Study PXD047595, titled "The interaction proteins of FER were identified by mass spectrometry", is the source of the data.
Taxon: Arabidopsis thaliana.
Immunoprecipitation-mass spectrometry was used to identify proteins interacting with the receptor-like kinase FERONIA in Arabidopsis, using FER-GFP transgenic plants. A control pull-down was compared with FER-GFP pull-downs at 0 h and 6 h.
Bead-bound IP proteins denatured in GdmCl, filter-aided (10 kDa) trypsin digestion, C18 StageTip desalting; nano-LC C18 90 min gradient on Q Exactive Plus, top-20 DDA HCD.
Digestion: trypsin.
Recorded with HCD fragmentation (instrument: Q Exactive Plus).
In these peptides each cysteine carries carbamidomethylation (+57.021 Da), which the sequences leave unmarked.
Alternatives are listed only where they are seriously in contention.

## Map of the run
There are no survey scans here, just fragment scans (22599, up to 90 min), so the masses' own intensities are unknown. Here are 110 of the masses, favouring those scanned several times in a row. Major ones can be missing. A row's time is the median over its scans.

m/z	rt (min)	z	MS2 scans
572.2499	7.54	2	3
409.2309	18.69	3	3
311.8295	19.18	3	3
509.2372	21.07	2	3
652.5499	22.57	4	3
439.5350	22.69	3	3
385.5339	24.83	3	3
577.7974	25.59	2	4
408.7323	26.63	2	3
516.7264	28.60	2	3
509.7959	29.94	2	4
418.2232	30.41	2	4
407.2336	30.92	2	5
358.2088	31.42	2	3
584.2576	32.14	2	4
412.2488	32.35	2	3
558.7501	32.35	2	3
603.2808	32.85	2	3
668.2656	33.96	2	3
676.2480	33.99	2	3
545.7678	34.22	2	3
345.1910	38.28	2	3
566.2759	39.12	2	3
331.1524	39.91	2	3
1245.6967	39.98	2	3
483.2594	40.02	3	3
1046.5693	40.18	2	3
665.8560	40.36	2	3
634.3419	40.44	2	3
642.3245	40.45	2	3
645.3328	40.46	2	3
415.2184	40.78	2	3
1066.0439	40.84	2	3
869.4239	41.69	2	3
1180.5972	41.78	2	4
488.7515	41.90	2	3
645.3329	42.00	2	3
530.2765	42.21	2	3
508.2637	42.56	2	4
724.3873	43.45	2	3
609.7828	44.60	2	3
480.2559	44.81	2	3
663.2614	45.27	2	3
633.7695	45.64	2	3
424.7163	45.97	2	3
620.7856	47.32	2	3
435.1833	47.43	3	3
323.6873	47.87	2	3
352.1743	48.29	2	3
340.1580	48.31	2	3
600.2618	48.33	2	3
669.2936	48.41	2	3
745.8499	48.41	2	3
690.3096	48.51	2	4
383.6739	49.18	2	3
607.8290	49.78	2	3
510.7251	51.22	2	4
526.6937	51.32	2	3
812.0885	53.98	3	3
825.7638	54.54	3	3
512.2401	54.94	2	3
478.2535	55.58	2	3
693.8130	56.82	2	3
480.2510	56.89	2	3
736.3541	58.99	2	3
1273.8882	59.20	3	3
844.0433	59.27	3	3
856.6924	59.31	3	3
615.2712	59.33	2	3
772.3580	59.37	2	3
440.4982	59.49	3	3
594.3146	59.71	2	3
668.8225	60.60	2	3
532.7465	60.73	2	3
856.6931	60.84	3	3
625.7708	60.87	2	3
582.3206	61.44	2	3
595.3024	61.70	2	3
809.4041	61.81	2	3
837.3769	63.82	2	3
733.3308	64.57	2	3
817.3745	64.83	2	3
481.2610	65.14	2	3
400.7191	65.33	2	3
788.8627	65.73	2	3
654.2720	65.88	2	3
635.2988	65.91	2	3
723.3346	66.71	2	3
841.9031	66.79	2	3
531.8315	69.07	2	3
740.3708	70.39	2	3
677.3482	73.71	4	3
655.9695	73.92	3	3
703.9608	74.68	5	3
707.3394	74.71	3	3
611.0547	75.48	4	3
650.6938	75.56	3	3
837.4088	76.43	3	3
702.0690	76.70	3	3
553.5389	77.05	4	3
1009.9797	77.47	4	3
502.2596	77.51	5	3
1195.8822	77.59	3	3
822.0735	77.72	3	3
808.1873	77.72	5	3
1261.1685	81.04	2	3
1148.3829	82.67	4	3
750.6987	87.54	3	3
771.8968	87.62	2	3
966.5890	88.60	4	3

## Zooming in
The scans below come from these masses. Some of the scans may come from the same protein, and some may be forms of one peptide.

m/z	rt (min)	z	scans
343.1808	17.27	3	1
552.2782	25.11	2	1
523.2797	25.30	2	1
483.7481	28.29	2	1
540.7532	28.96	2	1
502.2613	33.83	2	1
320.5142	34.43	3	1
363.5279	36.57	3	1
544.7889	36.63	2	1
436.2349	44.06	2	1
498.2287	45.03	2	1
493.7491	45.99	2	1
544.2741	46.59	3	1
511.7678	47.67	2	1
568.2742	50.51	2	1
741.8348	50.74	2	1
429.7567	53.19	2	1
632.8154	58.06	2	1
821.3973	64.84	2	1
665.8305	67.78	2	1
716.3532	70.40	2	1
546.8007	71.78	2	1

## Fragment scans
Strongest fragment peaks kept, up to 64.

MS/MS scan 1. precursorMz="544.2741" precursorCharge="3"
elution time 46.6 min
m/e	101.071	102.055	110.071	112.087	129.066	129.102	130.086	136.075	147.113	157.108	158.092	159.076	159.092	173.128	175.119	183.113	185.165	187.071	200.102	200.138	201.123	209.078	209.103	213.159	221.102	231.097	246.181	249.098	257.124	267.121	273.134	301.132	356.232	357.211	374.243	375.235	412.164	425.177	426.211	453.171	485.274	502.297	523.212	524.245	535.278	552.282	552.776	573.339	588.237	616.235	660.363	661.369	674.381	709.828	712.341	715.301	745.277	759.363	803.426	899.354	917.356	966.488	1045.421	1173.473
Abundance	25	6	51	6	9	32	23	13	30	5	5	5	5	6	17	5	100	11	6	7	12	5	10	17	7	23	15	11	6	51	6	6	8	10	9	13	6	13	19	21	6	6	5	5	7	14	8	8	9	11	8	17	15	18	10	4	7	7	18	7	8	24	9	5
Peak assignments: 147.113 y1; 246.181 y2; 374.243 y3; 502.297 y4; 573.339 y5; 674.381 y6; 803.426 y7; 966.488 y8; 552.282 y9²⁺; 709.828 y12²⁺; 759.363 y13²⁺; 213.159 b2; 129.102 y1-H2O; 130.086 y1-NH3; 356.232 y3-H2O; 357.211 y3-NH3; 485.274 y4-NH3; 185.165 a2; 159.076 internal-GE-CO; 187.071 internal-GE; 200.102 internal-AQ; 231.097 internal-ET; 257.124 internal-QQ; 273.134 internal-HY-CO; 301.132 internal-HY; 453.171 internal-GEEH; 101.071 imm(Q); 102.055 imm(E); 110.071 imm(H); 136.075 imm(Y)
Likeliest peptide: IVGEEHYETAQQVK
ID confidence: 0.99
Other contenders: none
From: ATP synthase subunit beta, chloroplastic (atpB, P19366)

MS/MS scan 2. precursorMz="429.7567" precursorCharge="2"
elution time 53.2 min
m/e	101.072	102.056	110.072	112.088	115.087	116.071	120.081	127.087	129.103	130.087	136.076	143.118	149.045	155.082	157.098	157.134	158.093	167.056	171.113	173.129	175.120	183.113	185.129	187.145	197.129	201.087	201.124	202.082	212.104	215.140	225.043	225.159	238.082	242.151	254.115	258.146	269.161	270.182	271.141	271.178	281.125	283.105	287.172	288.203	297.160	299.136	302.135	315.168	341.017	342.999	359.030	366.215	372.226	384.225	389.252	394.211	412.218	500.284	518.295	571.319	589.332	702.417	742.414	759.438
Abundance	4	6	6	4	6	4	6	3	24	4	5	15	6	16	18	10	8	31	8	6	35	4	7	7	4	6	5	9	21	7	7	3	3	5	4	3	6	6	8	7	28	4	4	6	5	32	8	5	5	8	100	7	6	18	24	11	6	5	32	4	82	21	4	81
Peak assignments: 175.120 y1; 288.203 y2; 389.252 y3; 518.295 y4; 589.332 y5; 702.417 y6; 759.438 y7; 157.098 b2; 270.182 b3; 158.093 y1-NH3; 271.178 y2-NH3; 372.226 y3-NH3; 500.284 y4-H2O; 742.414 y7-NH3; 129.103 a2; 143.118 internal-GL-CO; 157.134 internal-LA-CO; 171.113 internal-GL; 185.129 internal-LA; 187.145 internal-TI-CO; 197.129 internal-TI-H2O; 201.087 internal-AE; 215.140 internal-TI; 242.151 internal-GLA; 302.135 internal-AET; 102.056 imm(E); 112.088 imm(R-NH3)
Likeliest peptide: VGLAETIR
ID confidence: 0.99
Other contenders: none
From: ATP synthase subunit beta, chloroplastic (atpB, P19366)

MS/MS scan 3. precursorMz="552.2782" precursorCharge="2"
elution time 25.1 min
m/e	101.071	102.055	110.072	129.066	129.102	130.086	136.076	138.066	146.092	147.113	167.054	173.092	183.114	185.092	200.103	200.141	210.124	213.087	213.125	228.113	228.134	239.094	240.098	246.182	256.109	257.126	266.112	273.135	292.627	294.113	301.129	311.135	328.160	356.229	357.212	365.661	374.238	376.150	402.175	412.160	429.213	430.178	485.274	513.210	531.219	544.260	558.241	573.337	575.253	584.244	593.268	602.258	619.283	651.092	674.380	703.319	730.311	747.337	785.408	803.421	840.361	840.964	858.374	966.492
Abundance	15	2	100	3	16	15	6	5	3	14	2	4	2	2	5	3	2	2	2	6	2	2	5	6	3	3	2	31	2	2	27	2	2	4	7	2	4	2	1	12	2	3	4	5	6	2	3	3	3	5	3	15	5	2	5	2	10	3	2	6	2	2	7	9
Compared with scan 1, this peptide measures about 527.26 Da lighter. Recurring here: that scan's y1, y2, y3, y5, y6, y7 and y8.
Peak assignments: 147.113 y1; 246.182 y2; 374.238 y3; 573.337 y5; 674.380 y6; 803.421 y7; 966.492 y8; 301.129 b2; 430.178 b3; 531.219 b4; 266.112 b4²⁺; 602.258 b5; 730.311 b6; 365.661 b6²⁺; 858.374 b7; 129.102 y1-H2O; 130.086 y1-NH3; 356.229 y3-H2O; 357.212 y3-NH3; 485.274 y4-NH3; 785.408 y7-H2O; 412.160 b3-H2O; 513.210 b4-H2O; 584.244 b5-H2O; 292.627 b5-H2O²⁺; 840.361 b7-H2O; 273.135 a2; 402.175 a3; 173.092 internal-TA; 200.103 internal-AQ; 200.141 internal-QV-CO; 228.134 internal-QV; 257.126 internal-QQ; 328.160 internal-AQQ; 101.071 imm(Q); 102.055 imm(E); 110.072 imm(H); 136.076 imm(Y)
Likeliest peptide: HYETAQQVK
ID confidence: 0.99
Other contenders: none
From: ATP synthase subunit beta, chloroplastic (atpB, P19366)

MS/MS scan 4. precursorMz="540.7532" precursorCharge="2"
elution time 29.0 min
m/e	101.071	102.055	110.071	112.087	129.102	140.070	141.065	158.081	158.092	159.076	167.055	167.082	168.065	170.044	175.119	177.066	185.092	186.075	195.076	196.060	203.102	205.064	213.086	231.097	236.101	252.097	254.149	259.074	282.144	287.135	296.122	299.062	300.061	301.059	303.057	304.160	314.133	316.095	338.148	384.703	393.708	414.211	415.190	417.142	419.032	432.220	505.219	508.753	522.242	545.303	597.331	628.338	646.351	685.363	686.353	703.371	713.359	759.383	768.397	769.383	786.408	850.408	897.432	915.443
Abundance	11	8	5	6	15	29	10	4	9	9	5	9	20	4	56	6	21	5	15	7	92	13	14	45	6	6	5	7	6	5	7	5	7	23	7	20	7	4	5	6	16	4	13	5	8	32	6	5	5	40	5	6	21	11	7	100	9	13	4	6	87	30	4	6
Peak assignments: 175.119 y1; 304.160 y2; 432.220 y3; 545.303 y4; 646.351 y5; 703.371 y6; 850.408 y7; 231.097 b2; 158.092 y1-NH3; 287.135 y2-NH3; 414.211 y3-H2O; 415.190 y3-NH3; 628.338 y5-H2O; 685.363 y6-H2O; 786.408 y7-CH4SO; 213.086 b2-H2O; 314.133 b3-CH4SO; 417.142 b4-H2O; 203.102 a2; 508.753 p-CH4SO²⁺; 141.065 internal-GT-H2O; 159.076 internal-GT; 205.064 internal-M(+15.99)G; 101.071 imm(Q); 102.055 imm(E); 112.087 imm(R-NH3)
Likeliest peptide: TEM(+15.99)GTLQER
ID confidence: 0.99
Other contenders: none
From: ATP synthase subunit beta, chloroplastic (atpB, P19366)

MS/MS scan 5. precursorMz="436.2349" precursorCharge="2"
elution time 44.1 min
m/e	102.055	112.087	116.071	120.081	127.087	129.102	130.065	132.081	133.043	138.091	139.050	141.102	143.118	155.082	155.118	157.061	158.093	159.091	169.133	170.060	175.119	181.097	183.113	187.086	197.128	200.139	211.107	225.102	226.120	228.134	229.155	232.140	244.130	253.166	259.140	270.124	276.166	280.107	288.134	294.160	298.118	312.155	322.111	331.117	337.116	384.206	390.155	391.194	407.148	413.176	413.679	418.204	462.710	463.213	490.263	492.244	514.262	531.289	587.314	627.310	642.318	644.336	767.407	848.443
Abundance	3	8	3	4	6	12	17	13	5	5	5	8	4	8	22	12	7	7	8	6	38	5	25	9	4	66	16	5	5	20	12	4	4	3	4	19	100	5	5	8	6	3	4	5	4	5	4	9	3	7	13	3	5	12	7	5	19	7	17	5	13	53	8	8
Peak assignments: 175.119 y1; 276.166 y2; 391.194 y3; 490.263 y4; 587.314 y5; 294.160 y5²⁺; 644.336 y6; 228.134 b2; 158.093 y1-NH3; 259.140 y2-NH3; 627.310 y6-NH3; 211.107 b2-NH3; 200.139 a2; 127.087 internal-GP-CO; 155.082 internal-GP; 169.133 internal-PV-CO; 197.128 internal-PV; 312.155 internal-PVD; 112.087 imm(R-NH3)
Likeliest peptide: NLGPVDTR
ID confidence: 0.99
Other contenders: none
From: ATP synthase subunit beta, chloroplastic (atpB, P19366)

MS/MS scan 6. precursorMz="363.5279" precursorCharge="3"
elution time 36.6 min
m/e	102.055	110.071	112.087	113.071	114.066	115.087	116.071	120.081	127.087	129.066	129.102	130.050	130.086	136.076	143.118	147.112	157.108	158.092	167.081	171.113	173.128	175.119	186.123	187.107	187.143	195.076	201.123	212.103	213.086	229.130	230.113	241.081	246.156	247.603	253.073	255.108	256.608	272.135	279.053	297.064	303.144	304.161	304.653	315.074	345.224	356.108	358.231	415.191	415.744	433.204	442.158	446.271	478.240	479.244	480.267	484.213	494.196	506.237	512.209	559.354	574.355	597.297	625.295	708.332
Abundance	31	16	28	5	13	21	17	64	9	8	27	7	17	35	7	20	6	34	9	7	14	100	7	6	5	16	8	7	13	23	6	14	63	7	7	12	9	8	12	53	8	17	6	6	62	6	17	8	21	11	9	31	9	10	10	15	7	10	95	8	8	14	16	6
Peak assignments: 175.119 y1; 246.156 y2; 345.224 y3; 446.271 y4; 559.354 y5; 358.231 y6²⁺; 415.744 y7²⁺; 480.267 y8²⁺; 157.108 y1-H2O; 158.092 y1-NH3; 229.130 y2-NH3; 241.081 b2-H2O; 356.108 b3-H2O; 512.209 b4-H2O; 256.608 b4-H2O²⁺; 625.295 b5-H2O; 102.055 a1; 143.118 internal-VA-CO; 171.113 internal-VA; 173.128 internal-TV-CO; 201.123 internal-TV; 272.135 internal-DR; 112.087 imm(R-NH3)
Likeliest peptide: EEDRLTVAR
ID confidence: 0.99
Other contenders: none
From: ATP synthase subunit beta, chloroplastic (atpB, P19366)

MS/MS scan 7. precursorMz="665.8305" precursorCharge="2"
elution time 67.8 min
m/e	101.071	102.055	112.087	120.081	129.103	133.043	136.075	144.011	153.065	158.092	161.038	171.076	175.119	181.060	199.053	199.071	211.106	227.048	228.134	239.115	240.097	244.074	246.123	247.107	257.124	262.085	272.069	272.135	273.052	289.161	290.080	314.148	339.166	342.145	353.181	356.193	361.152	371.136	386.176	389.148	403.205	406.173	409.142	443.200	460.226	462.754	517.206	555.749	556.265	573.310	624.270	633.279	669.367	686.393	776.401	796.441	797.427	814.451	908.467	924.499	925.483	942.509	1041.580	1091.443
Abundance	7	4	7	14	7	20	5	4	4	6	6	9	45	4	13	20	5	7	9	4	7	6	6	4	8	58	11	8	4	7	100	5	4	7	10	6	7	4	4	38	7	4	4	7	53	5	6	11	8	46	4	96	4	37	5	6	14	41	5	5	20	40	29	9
Peak assignments: 175.119 y1; 289.161 y2; 403.205 y3; 460.226 y4; 573.310 y5; 686.393 y6; 814.451 y7; 942.509 y8; 1041.580 y9; 290.080 b2; 389.148 b3; 517.206 b4; 158.092 y1-NH3; 272.135 y2-NH3; 386.176 y3-NH3; 443.200 y4-NH3; 669.367 y6-NH3; 797.427 y7-NH3; 925.483 y8-NH3; 272.069 b2-H2O; 371.136 b3-H2O; 133.043 a1; 262.085 a2; 361.152 a3; 228.134 internal-VQ; 257.124 internal-QQ; 356.193 internal-VQQ; 101.071 imm(Q); 102.055 imm(E); 112.087 imm(R-NH3)
Likeliest peptide: CEVQQLLGNNR
ID confidence: 0.99
Other contenders: none
From: ATP synthase subunit beta, chloroplastic (atpB, P19366)

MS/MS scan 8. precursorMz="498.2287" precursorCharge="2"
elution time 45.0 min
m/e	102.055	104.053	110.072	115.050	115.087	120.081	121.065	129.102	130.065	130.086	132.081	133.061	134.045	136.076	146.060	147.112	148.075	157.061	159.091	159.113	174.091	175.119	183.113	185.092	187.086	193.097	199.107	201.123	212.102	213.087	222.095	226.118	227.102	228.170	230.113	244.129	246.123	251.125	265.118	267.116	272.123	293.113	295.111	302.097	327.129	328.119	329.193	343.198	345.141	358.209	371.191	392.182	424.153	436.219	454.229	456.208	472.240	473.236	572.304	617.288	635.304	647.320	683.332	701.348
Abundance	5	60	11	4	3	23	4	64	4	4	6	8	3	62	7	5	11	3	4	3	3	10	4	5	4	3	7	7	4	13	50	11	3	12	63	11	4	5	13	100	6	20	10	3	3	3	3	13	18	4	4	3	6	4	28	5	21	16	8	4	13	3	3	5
Peak assignments: 133.061 y1; 230.113 y2; 345.141 y3; 473.236 y4; 572.304 y5; 701.348 y6; 295.111 b2; 424.153 b3; 115.050 y1-H2O; 212.102 y2-H2O; 213.087 y2-NH3; 327.129 y3-H2O; 456.208 y4-NH3; 683.332 y6-H2O; 267.116 a2; 228.170 internal-VK; 244.129 internal-KD; 265.118 internal-YE-CO; 293.113 internal-YE; 343.198 internal-VKD; 392.182 internal-YEV; 472.240 internal-EVKD; 102.055 imm(E); 104.053 imm(M); 136.076 imm(Y)
Likeliest peptide: MYEVKDPN
ID confidence: 0.99
Other contenders: none
From: Small ribosomal subunit protein eS24z (RPS24A, Q9SS17) (or a close relative)

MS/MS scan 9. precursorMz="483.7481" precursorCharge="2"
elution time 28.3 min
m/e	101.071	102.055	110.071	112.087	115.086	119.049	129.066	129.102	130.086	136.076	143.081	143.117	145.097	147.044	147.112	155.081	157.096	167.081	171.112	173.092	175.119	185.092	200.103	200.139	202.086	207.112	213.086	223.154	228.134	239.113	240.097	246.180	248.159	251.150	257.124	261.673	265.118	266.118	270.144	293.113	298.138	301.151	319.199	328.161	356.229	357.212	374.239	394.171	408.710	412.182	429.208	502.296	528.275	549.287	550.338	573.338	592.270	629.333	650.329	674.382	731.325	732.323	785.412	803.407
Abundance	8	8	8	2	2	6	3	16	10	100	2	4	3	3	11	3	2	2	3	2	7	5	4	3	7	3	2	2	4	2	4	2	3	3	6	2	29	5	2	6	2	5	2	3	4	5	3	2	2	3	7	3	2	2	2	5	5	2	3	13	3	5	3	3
Compared with scan 3, this peptide measures about 137.06 Da lighter. Shared peaks include that scan's y1, y2, y3, y5 and y6. Moved by the same mass: scan 3's b3 to 293.113 (b2 here).
Peak assignments: 147.112 y1; 246.180 y2; 374.239 y3; 502.296 y4; 573.338 y5; 674.382 y6; 293.113 b2; 129.102 y1-H2O; 130.086 y1-NH3; 356.229 y3-H2O; 357.212 y3-NH3; 785.412 y7-H2O; 265.118 a2; 145.097 internal-TA-CO; 155.081 internal-TA-H2O; 173.092 internal-TA; 200.103 internal-AQ; 200.139 internal-QV-CO; 228.134 internal-QV; 257.124 internal-QQ; 301.151 internal-TAQ; 328.161 internal-AQQ; 429.208 internal-TAQQ; 101.071 imm(Q); 102.055 imm(E); 136.076 imm(Y)
Likeliest peptide: YETAQQVK
ID confidence: 0.99
Other contenders: none
From: ATP synthase subunit beta, chloroplastic (atpB, P19366)

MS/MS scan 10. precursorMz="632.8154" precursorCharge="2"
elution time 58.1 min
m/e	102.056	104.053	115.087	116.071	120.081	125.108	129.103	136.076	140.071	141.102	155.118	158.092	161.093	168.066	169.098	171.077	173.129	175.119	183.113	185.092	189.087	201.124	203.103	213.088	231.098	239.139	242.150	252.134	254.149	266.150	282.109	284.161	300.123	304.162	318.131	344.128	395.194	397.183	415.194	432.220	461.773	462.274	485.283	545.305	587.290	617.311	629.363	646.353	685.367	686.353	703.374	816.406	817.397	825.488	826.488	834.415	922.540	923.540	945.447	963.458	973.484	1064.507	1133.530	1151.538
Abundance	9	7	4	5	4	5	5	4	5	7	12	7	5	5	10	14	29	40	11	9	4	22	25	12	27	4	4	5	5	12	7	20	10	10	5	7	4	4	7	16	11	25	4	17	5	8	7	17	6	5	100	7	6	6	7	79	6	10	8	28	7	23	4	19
Against scan 4, this peptide measures about 184.12 Da heavier. The peaks in common include scan 4's y1, y2, y3, y4, y5 and y6.
Peak assignments: 175.119 y1; 304.162 y2; 432.220 y3; 545.305 y4; 646.353 y5; 703.374 y6; 834.415 y7; 963.458 y8; 1064.507 y9; 1151.538 y10; 201.124 b2; 158.092 y1-NH3; 415.194 y3-NH3; 685.367 y6-H2O; 686.353 y6-NH3; 816.406 y7-H2O; 945.447 y8-H2O; 1133.530 y10-H2O; 183.113 b2-H2O; 284.161 b3-H2O; 173.129 a2; 161.093 internal-ST-CO; 171.077 internal-ST-H2O; 189.087 internal-ST; 203.103 internal-TE-CO; 213.088 internal-TE-H2O; 231.098 internal-TE; 242.150 internal-LQ; 318.131 internal-STE; 102.056 imm(E); 104.053 imm(M)
Likeliest peptide: LSTEMGTLQER
ID confidence: 0.99
Other contenders: none
From: ATP synthase subunit beta, chloroplastic (atpB, P19366)

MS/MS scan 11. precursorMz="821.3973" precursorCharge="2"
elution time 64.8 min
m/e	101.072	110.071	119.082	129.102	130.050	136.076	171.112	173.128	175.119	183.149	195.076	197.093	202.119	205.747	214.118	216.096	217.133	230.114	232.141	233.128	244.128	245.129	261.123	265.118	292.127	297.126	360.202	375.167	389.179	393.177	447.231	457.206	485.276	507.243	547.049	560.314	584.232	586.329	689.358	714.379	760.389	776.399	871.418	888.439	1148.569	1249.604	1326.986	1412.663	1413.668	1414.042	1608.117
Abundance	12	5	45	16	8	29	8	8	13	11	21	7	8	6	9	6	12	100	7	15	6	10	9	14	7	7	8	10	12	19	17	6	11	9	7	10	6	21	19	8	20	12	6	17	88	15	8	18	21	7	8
Peak assignments: 175.119 y1; 232.141 y2; 360.202 y3; 447.231 y4; 560.314 y5; 689.358 y6; 760.389 y7; 1148.569 y10; 230.114 b2; 393.177 b3; 375.167 b3-H2O; 202.119 a2; 216.096 internal-SQ; 233.128 internal-PY-CO; 261.123 internal-PY; 265.118 internal-YT; 292.127 internal-QY; 389.179 internal-PYQ; 101.072 imm(Q); 136.076 imm(Y)
Likeliest peptide: TQYTPYQAEISQGR
ID confidence: 0.99
Other contenders: none
From: Glycine dehydrogenase (decarboxylating) 1, mitochondrial (GLDP1, Q94B78) (or a close relative)

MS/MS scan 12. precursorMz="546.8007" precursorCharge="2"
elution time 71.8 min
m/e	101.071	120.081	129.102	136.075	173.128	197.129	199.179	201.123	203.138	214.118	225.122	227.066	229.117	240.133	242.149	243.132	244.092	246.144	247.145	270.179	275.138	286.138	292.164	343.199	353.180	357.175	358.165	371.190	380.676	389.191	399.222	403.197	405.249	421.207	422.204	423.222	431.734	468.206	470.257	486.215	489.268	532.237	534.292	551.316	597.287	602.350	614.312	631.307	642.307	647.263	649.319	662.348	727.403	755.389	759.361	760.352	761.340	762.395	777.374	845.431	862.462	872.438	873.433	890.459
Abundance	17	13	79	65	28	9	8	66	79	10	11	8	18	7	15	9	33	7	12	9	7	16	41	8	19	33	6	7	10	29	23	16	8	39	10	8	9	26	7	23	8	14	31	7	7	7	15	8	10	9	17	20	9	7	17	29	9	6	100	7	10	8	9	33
Peak assignments: 203.138 y2; 292.164 b2; 421.207 b3; 534.292 b4; 662.348 b5; 777.374 b6; 389.191 b6²⁺; 890.459 b7; 275.138 b2-NH3; 403.197 b3-H2O; 759.361 b6-H2O; 760.352 b6-NH3; 380.676 b6-NH3²⁺; 873.433 b7-NH3; 862.462 a7; 201.123 internal-DI-CO; 225.122 internal-EL-H2O; 229.117 internal-DI; 242.149 internal-LQ; 243.132 internal-EL; 244.092 internal-QD; 353.180 internal-ELQ-H2O; 357.175 internal-LQD; 371.190 internal-ELQ; 470.257 internal-LQDI; 486.215 internal-ELQD; 101.071 imm(Q); 136.075 imm(Y)
Likeliest peptide: YKELQDIIA
ID confidence: 0.99
Other contenders: none
From: ATP synthase subunit beta, chloroplastic (atpB, P19366)

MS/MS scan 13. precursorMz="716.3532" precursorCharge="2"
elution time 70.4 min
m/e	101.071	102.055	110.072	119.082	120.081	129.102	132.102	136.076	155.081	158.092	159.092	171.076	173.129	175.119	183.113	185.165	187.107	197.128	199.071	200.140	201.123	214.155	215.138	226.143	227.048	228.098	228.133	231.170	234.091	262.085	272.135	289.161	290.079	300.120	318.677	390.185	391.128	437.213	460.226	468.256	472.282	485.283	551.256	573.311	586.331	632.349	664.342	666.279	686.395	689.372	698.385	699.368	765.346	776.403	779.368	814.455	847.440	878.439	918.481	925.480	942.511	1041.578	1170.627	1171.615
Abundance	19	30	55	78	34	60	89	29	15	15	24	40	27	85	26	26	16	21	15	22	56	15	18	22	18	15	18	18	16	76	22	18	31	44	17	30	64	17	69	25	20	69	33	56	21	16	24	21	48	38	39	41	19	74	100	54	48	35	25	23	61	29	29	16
Against scan 7, the neutral mass is about 101.05 Da heavier. Recurring here: that scan's y1, y2, y4, y5, y6, y7, y8 and y9. Shifted by that mass: scan 7's b2 to 391.128 (b3 here).
Peak assignments: 175.119 y1; 289.161 y2; 460.226 y4; 573.311 y5; 686.395 y6; 814.455 y7; 942.511 y8; 1041.578 y9; 1170.627 y10; 262.085 b2; 391.128 b3; 158.092 y1-NH3; 272.135 y2-NH3; 925.480 y8-NH3; 234.091 a2; 101.071 imm(Q); 102.055 imm(E)
Likeliest peptide: TCEVQQLLGNNR
ID confidence: 0.99
Other contenders: none
From: ATP synthase subunit beta, chloroplastic (atpB, P19366)

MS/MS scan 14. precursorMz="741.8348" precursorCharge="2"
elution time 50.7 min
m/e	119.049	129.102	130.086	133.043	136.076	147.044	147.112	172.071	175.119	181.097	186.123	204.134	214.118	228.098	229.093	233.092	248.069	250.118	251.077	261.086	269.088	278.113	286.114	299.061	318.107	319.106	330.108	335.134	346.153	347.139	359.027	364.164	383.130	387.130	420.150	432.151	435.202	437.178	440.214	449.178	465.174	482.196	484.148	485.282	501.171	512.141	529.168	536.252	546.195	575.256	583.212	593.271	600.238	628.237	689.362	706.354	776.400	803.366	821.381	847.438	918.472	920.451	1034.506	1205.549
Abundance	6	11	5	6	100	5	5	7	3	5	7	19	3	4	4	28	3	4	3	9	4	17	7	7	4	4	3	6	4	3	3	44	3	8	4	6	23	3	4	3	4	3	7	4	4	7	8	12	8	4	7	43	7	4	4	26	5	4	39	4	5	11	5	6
Peak assignments: 147.112 y1; 204.134 y2; 364.164 y3; 435.202 y4; 536.252 y5; 593.271 y6; 706.354 y7; 821.381 y8; 920.451 y9; 1205.549 y12; 278.113 b2; 335.134 b3; 449.178 b4; 129.102 y1-H2O; 130.086 y1-NH3; 186.123 y2-H2O; 346.153 y3-H2O; 347.139 y3-NH3; 575.256 y6-H2O; 803.366 y8-H2O; 261.086 b2-NH3; 318.107 b3-NH3; 432.151 b4-NH3; 546.195 b5-NH3; 250.118 a2; 172.071 internal-NG; 214.118 internal-NV; 229.093 internal-NN; 286.114 internal-NGN; 133.043 imm(C(cam)); 136.076 imm(Y)
Likeliest peptide: YNGNNVDLGTACGK
ID confidence: 0.99
Other contenders: none
From: Large ribosomal subunit protein eL30y (RPL30B, Q8VZ19) (or a close relative)

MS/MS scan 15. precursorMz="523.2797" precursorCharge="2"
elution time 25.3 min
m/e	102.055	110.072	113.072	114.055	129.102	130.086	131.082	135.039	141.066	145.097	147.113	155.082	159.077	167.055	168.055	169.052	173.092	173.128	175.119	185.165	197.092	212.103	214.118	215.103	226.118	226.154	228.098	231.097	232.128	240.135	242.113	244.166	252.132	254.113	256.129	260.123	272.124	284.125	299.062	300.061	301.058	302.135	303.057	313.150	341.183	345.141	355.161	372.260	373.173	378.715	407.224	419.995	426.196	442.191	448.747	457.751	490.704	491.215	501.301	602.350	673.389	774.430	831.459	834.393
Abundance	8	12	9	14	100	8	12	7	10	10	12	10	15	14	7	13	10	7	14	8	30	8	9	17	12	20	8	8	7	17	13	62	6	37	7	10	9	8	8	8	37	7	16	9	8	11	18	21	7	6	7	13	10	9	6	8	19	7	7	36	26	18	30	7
Peak assignments: 147.113 y1; 244.166 y2; 372.260 y3; 501.301 y4; 602.350 y5; 673.389 y6; 774.430 y7; 831.459 y8; 114.055 b1; 215.103 b2; 272.124 b3; 373.173 b4; 129.102 y1-H2O; 130.086 y1-NH3; 226.154 y2-H2O; 378.715 y7-H2O²⁺; 407.224 y8-H2O²⁺; 457.751 y9-H2O²⁺; 197.092 b2-H2O; 254.113 b3-H2O; 355.161 b4-H2O; 426.196 b5-H2O; 131.082 internal-TG-CO; 141.066 internal-TG-H2O; 145.097 internal-TA-CO; 155.082 internal-TA-H2O; 159.077 internal-TG; 173.092 internal-TA; 231.097 internal-TE; 242.113 internal-TGT-H2O; 260.123 internal-TGT; 284.125 internal-ATE-H2O; 302.135 internal-ATE; 102.055 imm(E)
Likeliest peptide: (+42.01)-ATGTATEKPK
ID confidence: 0.99
Other contenders: none
From: hypothetical protein (AT9943_LOCUS1897, A0A7G2DV77)

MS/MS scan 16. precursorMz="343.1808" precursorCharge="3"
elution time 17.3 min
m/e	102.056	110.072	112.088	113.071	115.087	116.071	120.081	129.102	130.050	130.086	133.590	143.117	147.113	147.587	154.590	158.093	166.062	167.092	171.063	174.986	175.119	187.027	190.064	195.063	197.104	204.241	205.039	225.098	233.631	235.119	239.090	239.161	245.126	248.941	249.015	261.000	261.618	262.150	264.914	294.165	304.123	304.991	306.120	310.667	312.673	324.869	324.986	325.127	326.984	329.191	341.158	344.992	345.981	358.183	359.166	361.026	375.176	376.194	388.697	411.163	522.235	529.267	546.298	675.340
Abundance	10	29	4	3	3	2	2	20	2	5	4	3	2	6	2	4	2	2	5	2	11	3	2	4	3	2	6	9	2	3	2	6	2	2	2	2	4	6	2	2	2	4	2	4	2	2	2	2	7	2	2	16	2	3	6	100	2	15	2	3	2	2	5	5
Peak assignments: 175.119 y1; 262.150 y2; 376.194 y3; 546.298 y5; 675.340 y6; 158.093 y1-NH3; 245.126 y2-NH3; 358.183 y3-H2O; 359.166 y3-NH3; 529.267 y5-NH3; 522.235 b5-NH3; 261.618 b5-NH3²⁺; 375.176 b7-NH3²⁺; 411.163 internal-SHEG; 102.056 imm(E); 110.072 imm(H); 112.088 imm(R-NH3)
Likeliest peptide: KSHEGINSR
ID confidence: 0.99
Other contenders: none
From: Large ribosomal subunit protein eL30y (RPL30B, Q8VZ19) (or a close relative)

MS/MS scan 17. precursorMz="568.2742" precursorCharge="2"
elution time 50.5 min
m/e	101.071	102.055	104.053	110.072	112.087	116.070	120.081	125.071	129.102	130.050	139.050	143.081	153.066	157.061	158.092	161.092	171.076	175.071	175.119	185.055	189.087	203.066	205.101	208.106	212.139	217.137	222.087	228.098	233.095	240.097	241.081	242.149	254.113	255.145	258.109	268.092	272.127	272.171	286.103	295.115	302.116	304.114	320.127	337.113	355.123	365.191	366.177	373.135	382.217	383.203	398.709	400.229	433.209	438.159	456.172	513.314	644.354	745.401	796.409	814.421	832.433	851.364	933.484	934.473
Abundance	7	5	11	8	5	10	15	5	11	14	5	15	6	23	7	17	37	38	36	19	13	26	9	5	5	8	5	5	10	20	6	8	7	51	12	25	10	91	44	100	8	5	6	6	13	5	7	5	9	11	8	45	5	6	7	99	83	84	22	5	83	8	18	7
Peak assignments: 175.119 y1; 272.171 y2; 400.229 y3; 513.314 y4; 644.354 y5; 745.401 y6; 832.433 y7; 933.484 y8; 203.066 b2; 304.114 b3; 158.092 y1-NH3; 255.145 y2-NH3; 382.217 y3-H2O; 383.203 y3-NH3; 814.421 y7-H2O; 185.055 b2-H2O; 286.103 b3-H2O; 373.135 b4-H2O; 175.071 a2; 161.092 internal-ST-CO; 171.076 internal-ST-H2O; 189.087 internal-ST; 205.101 internal-TM-CO; 233.095 internal-TM; 242.149 internal-LQ; 302.116 internal-STM-H2O; 320.127 internal-STM; 433.209 internal-STML; 101.071 imm(Q); 104.053 imm(M); 112.087 imm(R-NH3)
Likeliest peptide: DSTSTMLQPR
ID confidence: 0.99
Other contenders: none
From: ATP synthase subunit beta, chloroplastic (atpB, P19366)

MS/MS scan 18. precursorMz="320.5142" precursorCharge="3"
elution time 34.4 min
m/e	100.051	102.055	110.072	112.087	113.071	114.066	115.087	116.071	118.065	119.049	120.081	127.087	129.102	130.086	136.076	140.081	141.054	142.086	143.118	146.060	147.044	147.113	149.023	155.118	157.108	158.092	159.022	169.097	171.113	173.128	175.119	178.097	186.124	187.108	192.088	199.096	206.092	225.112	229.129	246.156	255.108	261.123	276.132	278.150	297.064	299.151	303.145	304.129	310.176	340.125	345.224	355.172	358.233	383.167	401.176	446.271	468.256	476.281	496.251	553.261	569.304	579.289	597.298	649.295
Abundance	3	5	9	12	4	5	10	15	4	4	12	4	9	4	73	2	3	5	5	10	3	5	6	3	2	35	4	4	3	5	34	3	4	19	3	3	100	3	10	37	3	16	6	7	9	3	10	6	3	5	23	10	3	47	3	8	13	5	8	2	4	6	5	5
Compared with scan 6, the neutral mass is about 129.04 Da lighter. Shared peaks include that scan's y1, y2, y3, y4 and y6²⁺.
Peak assignments: 175.119 y1; 246.156 y2; 345.224 y3; 446.271 y4; 358.233 y6²⁺; 401.176 b3; 157.108 y1-H2O; 158.092 y1-NH3; 229.129 y2-NH3; 383.167 b3-H2O; 192.088 b3-H2O²⁺; 496.251 b4-H2O; 597.298 b5-H2O; 299.151 b5-H2O²⁺; 102.055 a1; 112.087 imm(R-NH3)
Likeliest peptide: EDRLTVAR
ID confidence: 0.99
Other contenders: none
From: ATP synthase subunit beta, chloroplastic (atpB, P19366)

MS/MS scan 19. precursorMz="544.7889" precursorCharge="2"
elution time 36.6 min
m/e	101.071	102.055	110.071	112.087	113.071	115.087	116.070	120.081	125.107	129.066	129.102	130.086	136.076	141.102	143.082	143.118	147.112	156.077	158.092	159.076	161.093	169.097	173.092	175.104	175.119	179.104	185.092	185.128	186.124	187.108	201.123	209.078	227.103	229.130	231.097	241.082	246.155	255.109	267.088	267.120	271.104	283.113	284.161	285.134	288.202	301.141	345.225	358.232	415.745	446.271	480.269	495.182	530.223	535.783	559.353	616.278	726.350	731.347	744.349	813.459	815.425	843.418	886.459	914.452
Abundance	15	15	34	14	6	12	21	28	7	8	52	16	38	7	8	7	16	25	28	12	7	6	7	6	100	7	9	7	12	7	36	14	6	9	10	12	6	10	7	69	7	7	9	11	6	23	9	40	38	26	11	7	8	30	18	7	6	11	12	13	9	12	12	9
The same neutral mass as scan 6, at another charge and at about the same time. Shared peaks include scan 6's y1, y2, y3, y4, y5, y6²⁺, y7²⁺ and y8²⁺.
Peak assignments: 175.119 y1; 246.155 y2; 345.225 y3; 446.271 y4; 559.353 y5; 358.232 y6²⁺; 415.745 y7²⁺; 480.269 y8²⁺; 530.223 b4; 744.349 b6; 843.418 b7; 914.452 b8; 158.092 y1-NH3; 229.130 y2-NH3; 813.459 y7-NH3; 241.082 b2-H2O; 726.350 b6-H2O; 102.055 a1; 231.097 a2; 815.425 a7; 886.459 a8; 535.783 p-H2O²⁺; 112.087 imm(R-NH3)
Likeliest peptide: EEDRLTVAR
ID confidence: 0.99
Other contenders: none
From: ATP synthase subunit beta, chloroplastic (atpB, P19366)

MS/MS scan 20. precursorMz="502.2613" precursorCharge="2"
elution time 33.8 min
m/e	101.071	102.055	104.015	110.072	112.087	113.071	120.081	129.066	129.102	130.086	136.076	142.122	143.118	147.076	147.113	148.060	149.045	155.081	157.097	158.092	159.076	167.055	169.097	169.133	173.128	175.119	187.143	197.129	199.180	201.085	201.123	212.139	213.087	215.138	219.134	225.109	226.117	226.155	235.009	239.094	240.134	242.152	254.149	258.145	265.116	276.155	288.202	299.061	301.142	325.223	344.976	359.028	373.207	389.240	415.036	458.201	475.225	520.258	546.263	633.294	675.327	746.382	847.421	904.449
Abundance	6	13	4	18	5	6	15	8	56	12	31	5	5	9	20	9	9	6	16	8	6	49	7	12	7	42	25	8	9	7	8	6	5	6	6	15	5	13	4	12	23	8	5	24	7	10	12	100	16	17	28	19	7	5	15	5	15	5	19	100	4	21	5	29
Peak assignments: 175.119 y1; 475.225 y4; 546.263 y5; 633.294 y6; 746.382 y7; 847.421 y8; 904.449 y9; 157.097 b2; 258.145 b3; 158.092 y1-NH3; 458.201 y4-NH3; 240.134 b3-H2O; 129.102 a2; 373.207 internal-TISA; 102.055 imm(E); 112.087 imm(R-NH3)
Likeliest peptide: VGTISANGER
ID confidence: 0.99
Other contenders: none
From: Chaperonin CPN60, mitochondrial (CPN60, P29197)

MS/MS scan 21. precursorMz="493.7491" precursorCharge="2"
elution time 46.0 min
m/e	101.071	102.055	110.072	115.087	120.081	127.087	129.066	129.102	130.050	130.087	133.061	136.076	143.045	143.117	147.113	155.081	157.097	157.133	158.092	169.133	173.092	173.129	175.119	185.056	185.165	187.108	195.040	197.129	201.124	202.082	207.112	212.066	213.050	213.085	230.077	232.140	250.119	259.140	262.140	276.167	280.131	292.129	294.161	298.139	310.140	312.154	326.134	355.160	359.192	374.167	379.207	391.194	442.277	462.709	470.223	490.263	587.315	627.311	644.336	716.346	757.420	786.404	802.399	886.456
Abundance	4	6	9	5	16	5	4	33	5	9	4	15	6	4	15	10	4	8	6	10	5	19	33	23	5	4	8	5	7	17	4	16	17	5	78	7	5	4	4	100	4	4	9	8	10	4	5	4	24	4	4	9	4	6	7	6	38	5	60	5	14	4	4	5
Compared with scan 5, this peptide measures about 115.03 Da heavier. Recurring here: scan 5's y1, y2, y3, y4, y5, y5²⁺ and y6.
Peak assignments: 175.119 y1; 276.167 y2; 391.194 y3; 490.263 y4; 587.315 y5; 294.161 y5²⁺; 644.336 y6; 757.420 y7; 230.077 b2; 158.092 y1-NH3; 259.140 y2-NH3; 374.167 y3-NH3; 627.311 y6-NH3; 212.066 b2-H2O; 213.050 b2-NH3; 326.134 b3-NH3; 202.082 a2; 127.087 internal-GP-CO; 155.081 internal-GP; 169.133 internal-PV-CO; 197.129 internal-PV; 312.154 internal-PVD
Likeliest peptide: DNLGPVDTR
ID confidence: 0.99
Other contenders: none
From: ATP synthase subunit beta, chloroplastic (atpB, P19366)

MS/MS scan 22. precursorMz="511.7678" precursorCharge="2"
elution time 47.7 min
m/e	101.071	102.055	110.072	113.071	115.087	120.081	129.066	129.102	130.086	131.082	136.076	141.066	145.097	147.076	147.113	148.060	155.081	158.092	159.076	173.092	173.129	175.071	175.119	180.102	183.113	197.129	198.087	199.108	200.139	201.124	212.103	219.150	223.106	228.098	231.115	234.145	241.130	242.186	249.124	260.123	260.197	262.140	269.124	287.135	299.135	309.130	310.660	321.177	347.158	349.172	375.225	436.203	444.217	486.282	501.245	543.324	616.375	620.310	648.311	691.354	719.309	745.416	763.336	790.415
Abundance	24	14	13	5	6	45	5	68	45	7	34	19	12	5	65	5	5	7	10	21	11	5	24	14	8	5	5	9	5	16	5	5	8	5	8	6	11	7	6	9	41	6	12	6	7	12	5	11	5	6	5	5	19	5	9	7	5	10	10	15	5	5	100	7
Peak assignments: 147.113 y1; 260.197 y2; 375.225 y3; 444.217 b4; 501.245 b5; 648.311 b6; 763.336 b7; 129.102 y1-H2O; 130.086 y1-NH3; 242.186 y2-H2O; 241.130 b2-NH3; 120.081 imm(F)
Likeliest peptide: TRADGFDLK
ID confidence: 0.99
Other contenders: none
From: Glycine dehydrogenase (decarboxylating) 1, mitochondrial (GLDP1, Q94B78) (or a close relative)

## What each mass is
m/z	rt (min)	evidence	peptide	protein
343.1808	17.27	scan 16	KSHEGINSR	RPL30B (or a close relative)
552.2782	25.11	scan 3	HYETAQQVK	atpB
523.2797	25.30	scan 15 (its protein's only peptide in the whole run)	(+42.01)-ATGTATEKPK	hypothetical protein (A0A7G2DV77) (rests on one peptide)
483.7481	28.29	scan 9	YETAQQVK	atpB
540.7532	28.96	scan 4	TEM(+15.99)GTLQER	atpB
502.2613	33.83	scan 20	VGTISANGER	CPN60
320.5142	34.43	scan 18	EDRLTVAR	atpB
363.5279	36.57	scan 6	EEDRLTVAR	atpB
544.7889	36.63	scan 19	EEDRLTVAR	atpB
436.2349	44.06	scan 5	NLGPVDTR	atpB
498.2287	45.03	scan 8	MYEVKDPN	RPS24A (or a close relative)
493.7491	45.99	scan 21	DNLGPVDTR	atpB
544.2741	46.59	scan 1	IVGEEHYETAQQVK	atpB
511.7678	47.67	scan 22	TRADGFDLK	GLDP1 (or a close relative)
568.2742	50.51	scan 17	DSTSTMLQPR	atpB
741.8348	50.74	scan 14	YNGNNVDLGTACGK	RPL30B (or a close relative)
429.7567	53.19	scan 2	VGLAETIR	atpB
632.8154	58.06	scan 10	LSTEMGTLQER	atpB
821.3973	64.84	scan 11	TQYTPYQAEISQGR	GLDP1 (or a close relative)
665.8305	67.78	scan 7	CEVQQLLGNNR	atpB
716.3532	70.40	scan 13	TCEVQQLLGNNR	atpB
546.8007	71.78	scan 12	YKELQDIIA	atpB

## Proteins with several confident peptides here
- Scans 1, 2, 3, 4, 5, 6, 7, 9, 10, 12, 13, 17, 18, 19 and 21: 14 peptides of ATP synthase subunit beta, chloroplastic (atpB, P19366). These scans cover residues 62-73, 119-127, 302-312, 369-392, 398-406, 415-423 and 449-456 of its 498 residues.
- Scans 11 and 22: 2 peptides of Glycine dehydrogenase (decarboxylating) 1, mitochondrial (GLDP1, Q94B78). These scans cover residues 177-190 and 255-263 of its 1037 residues. Each could also come from a close relative.
- Scans 14 and 16: 2 peptides of Large ribosomal subunit protein eL30y (RPL30B, Q8VZ19). These scans cover residues 9-17 and 74-87 of its 112 residues. Each could also come from a close relative.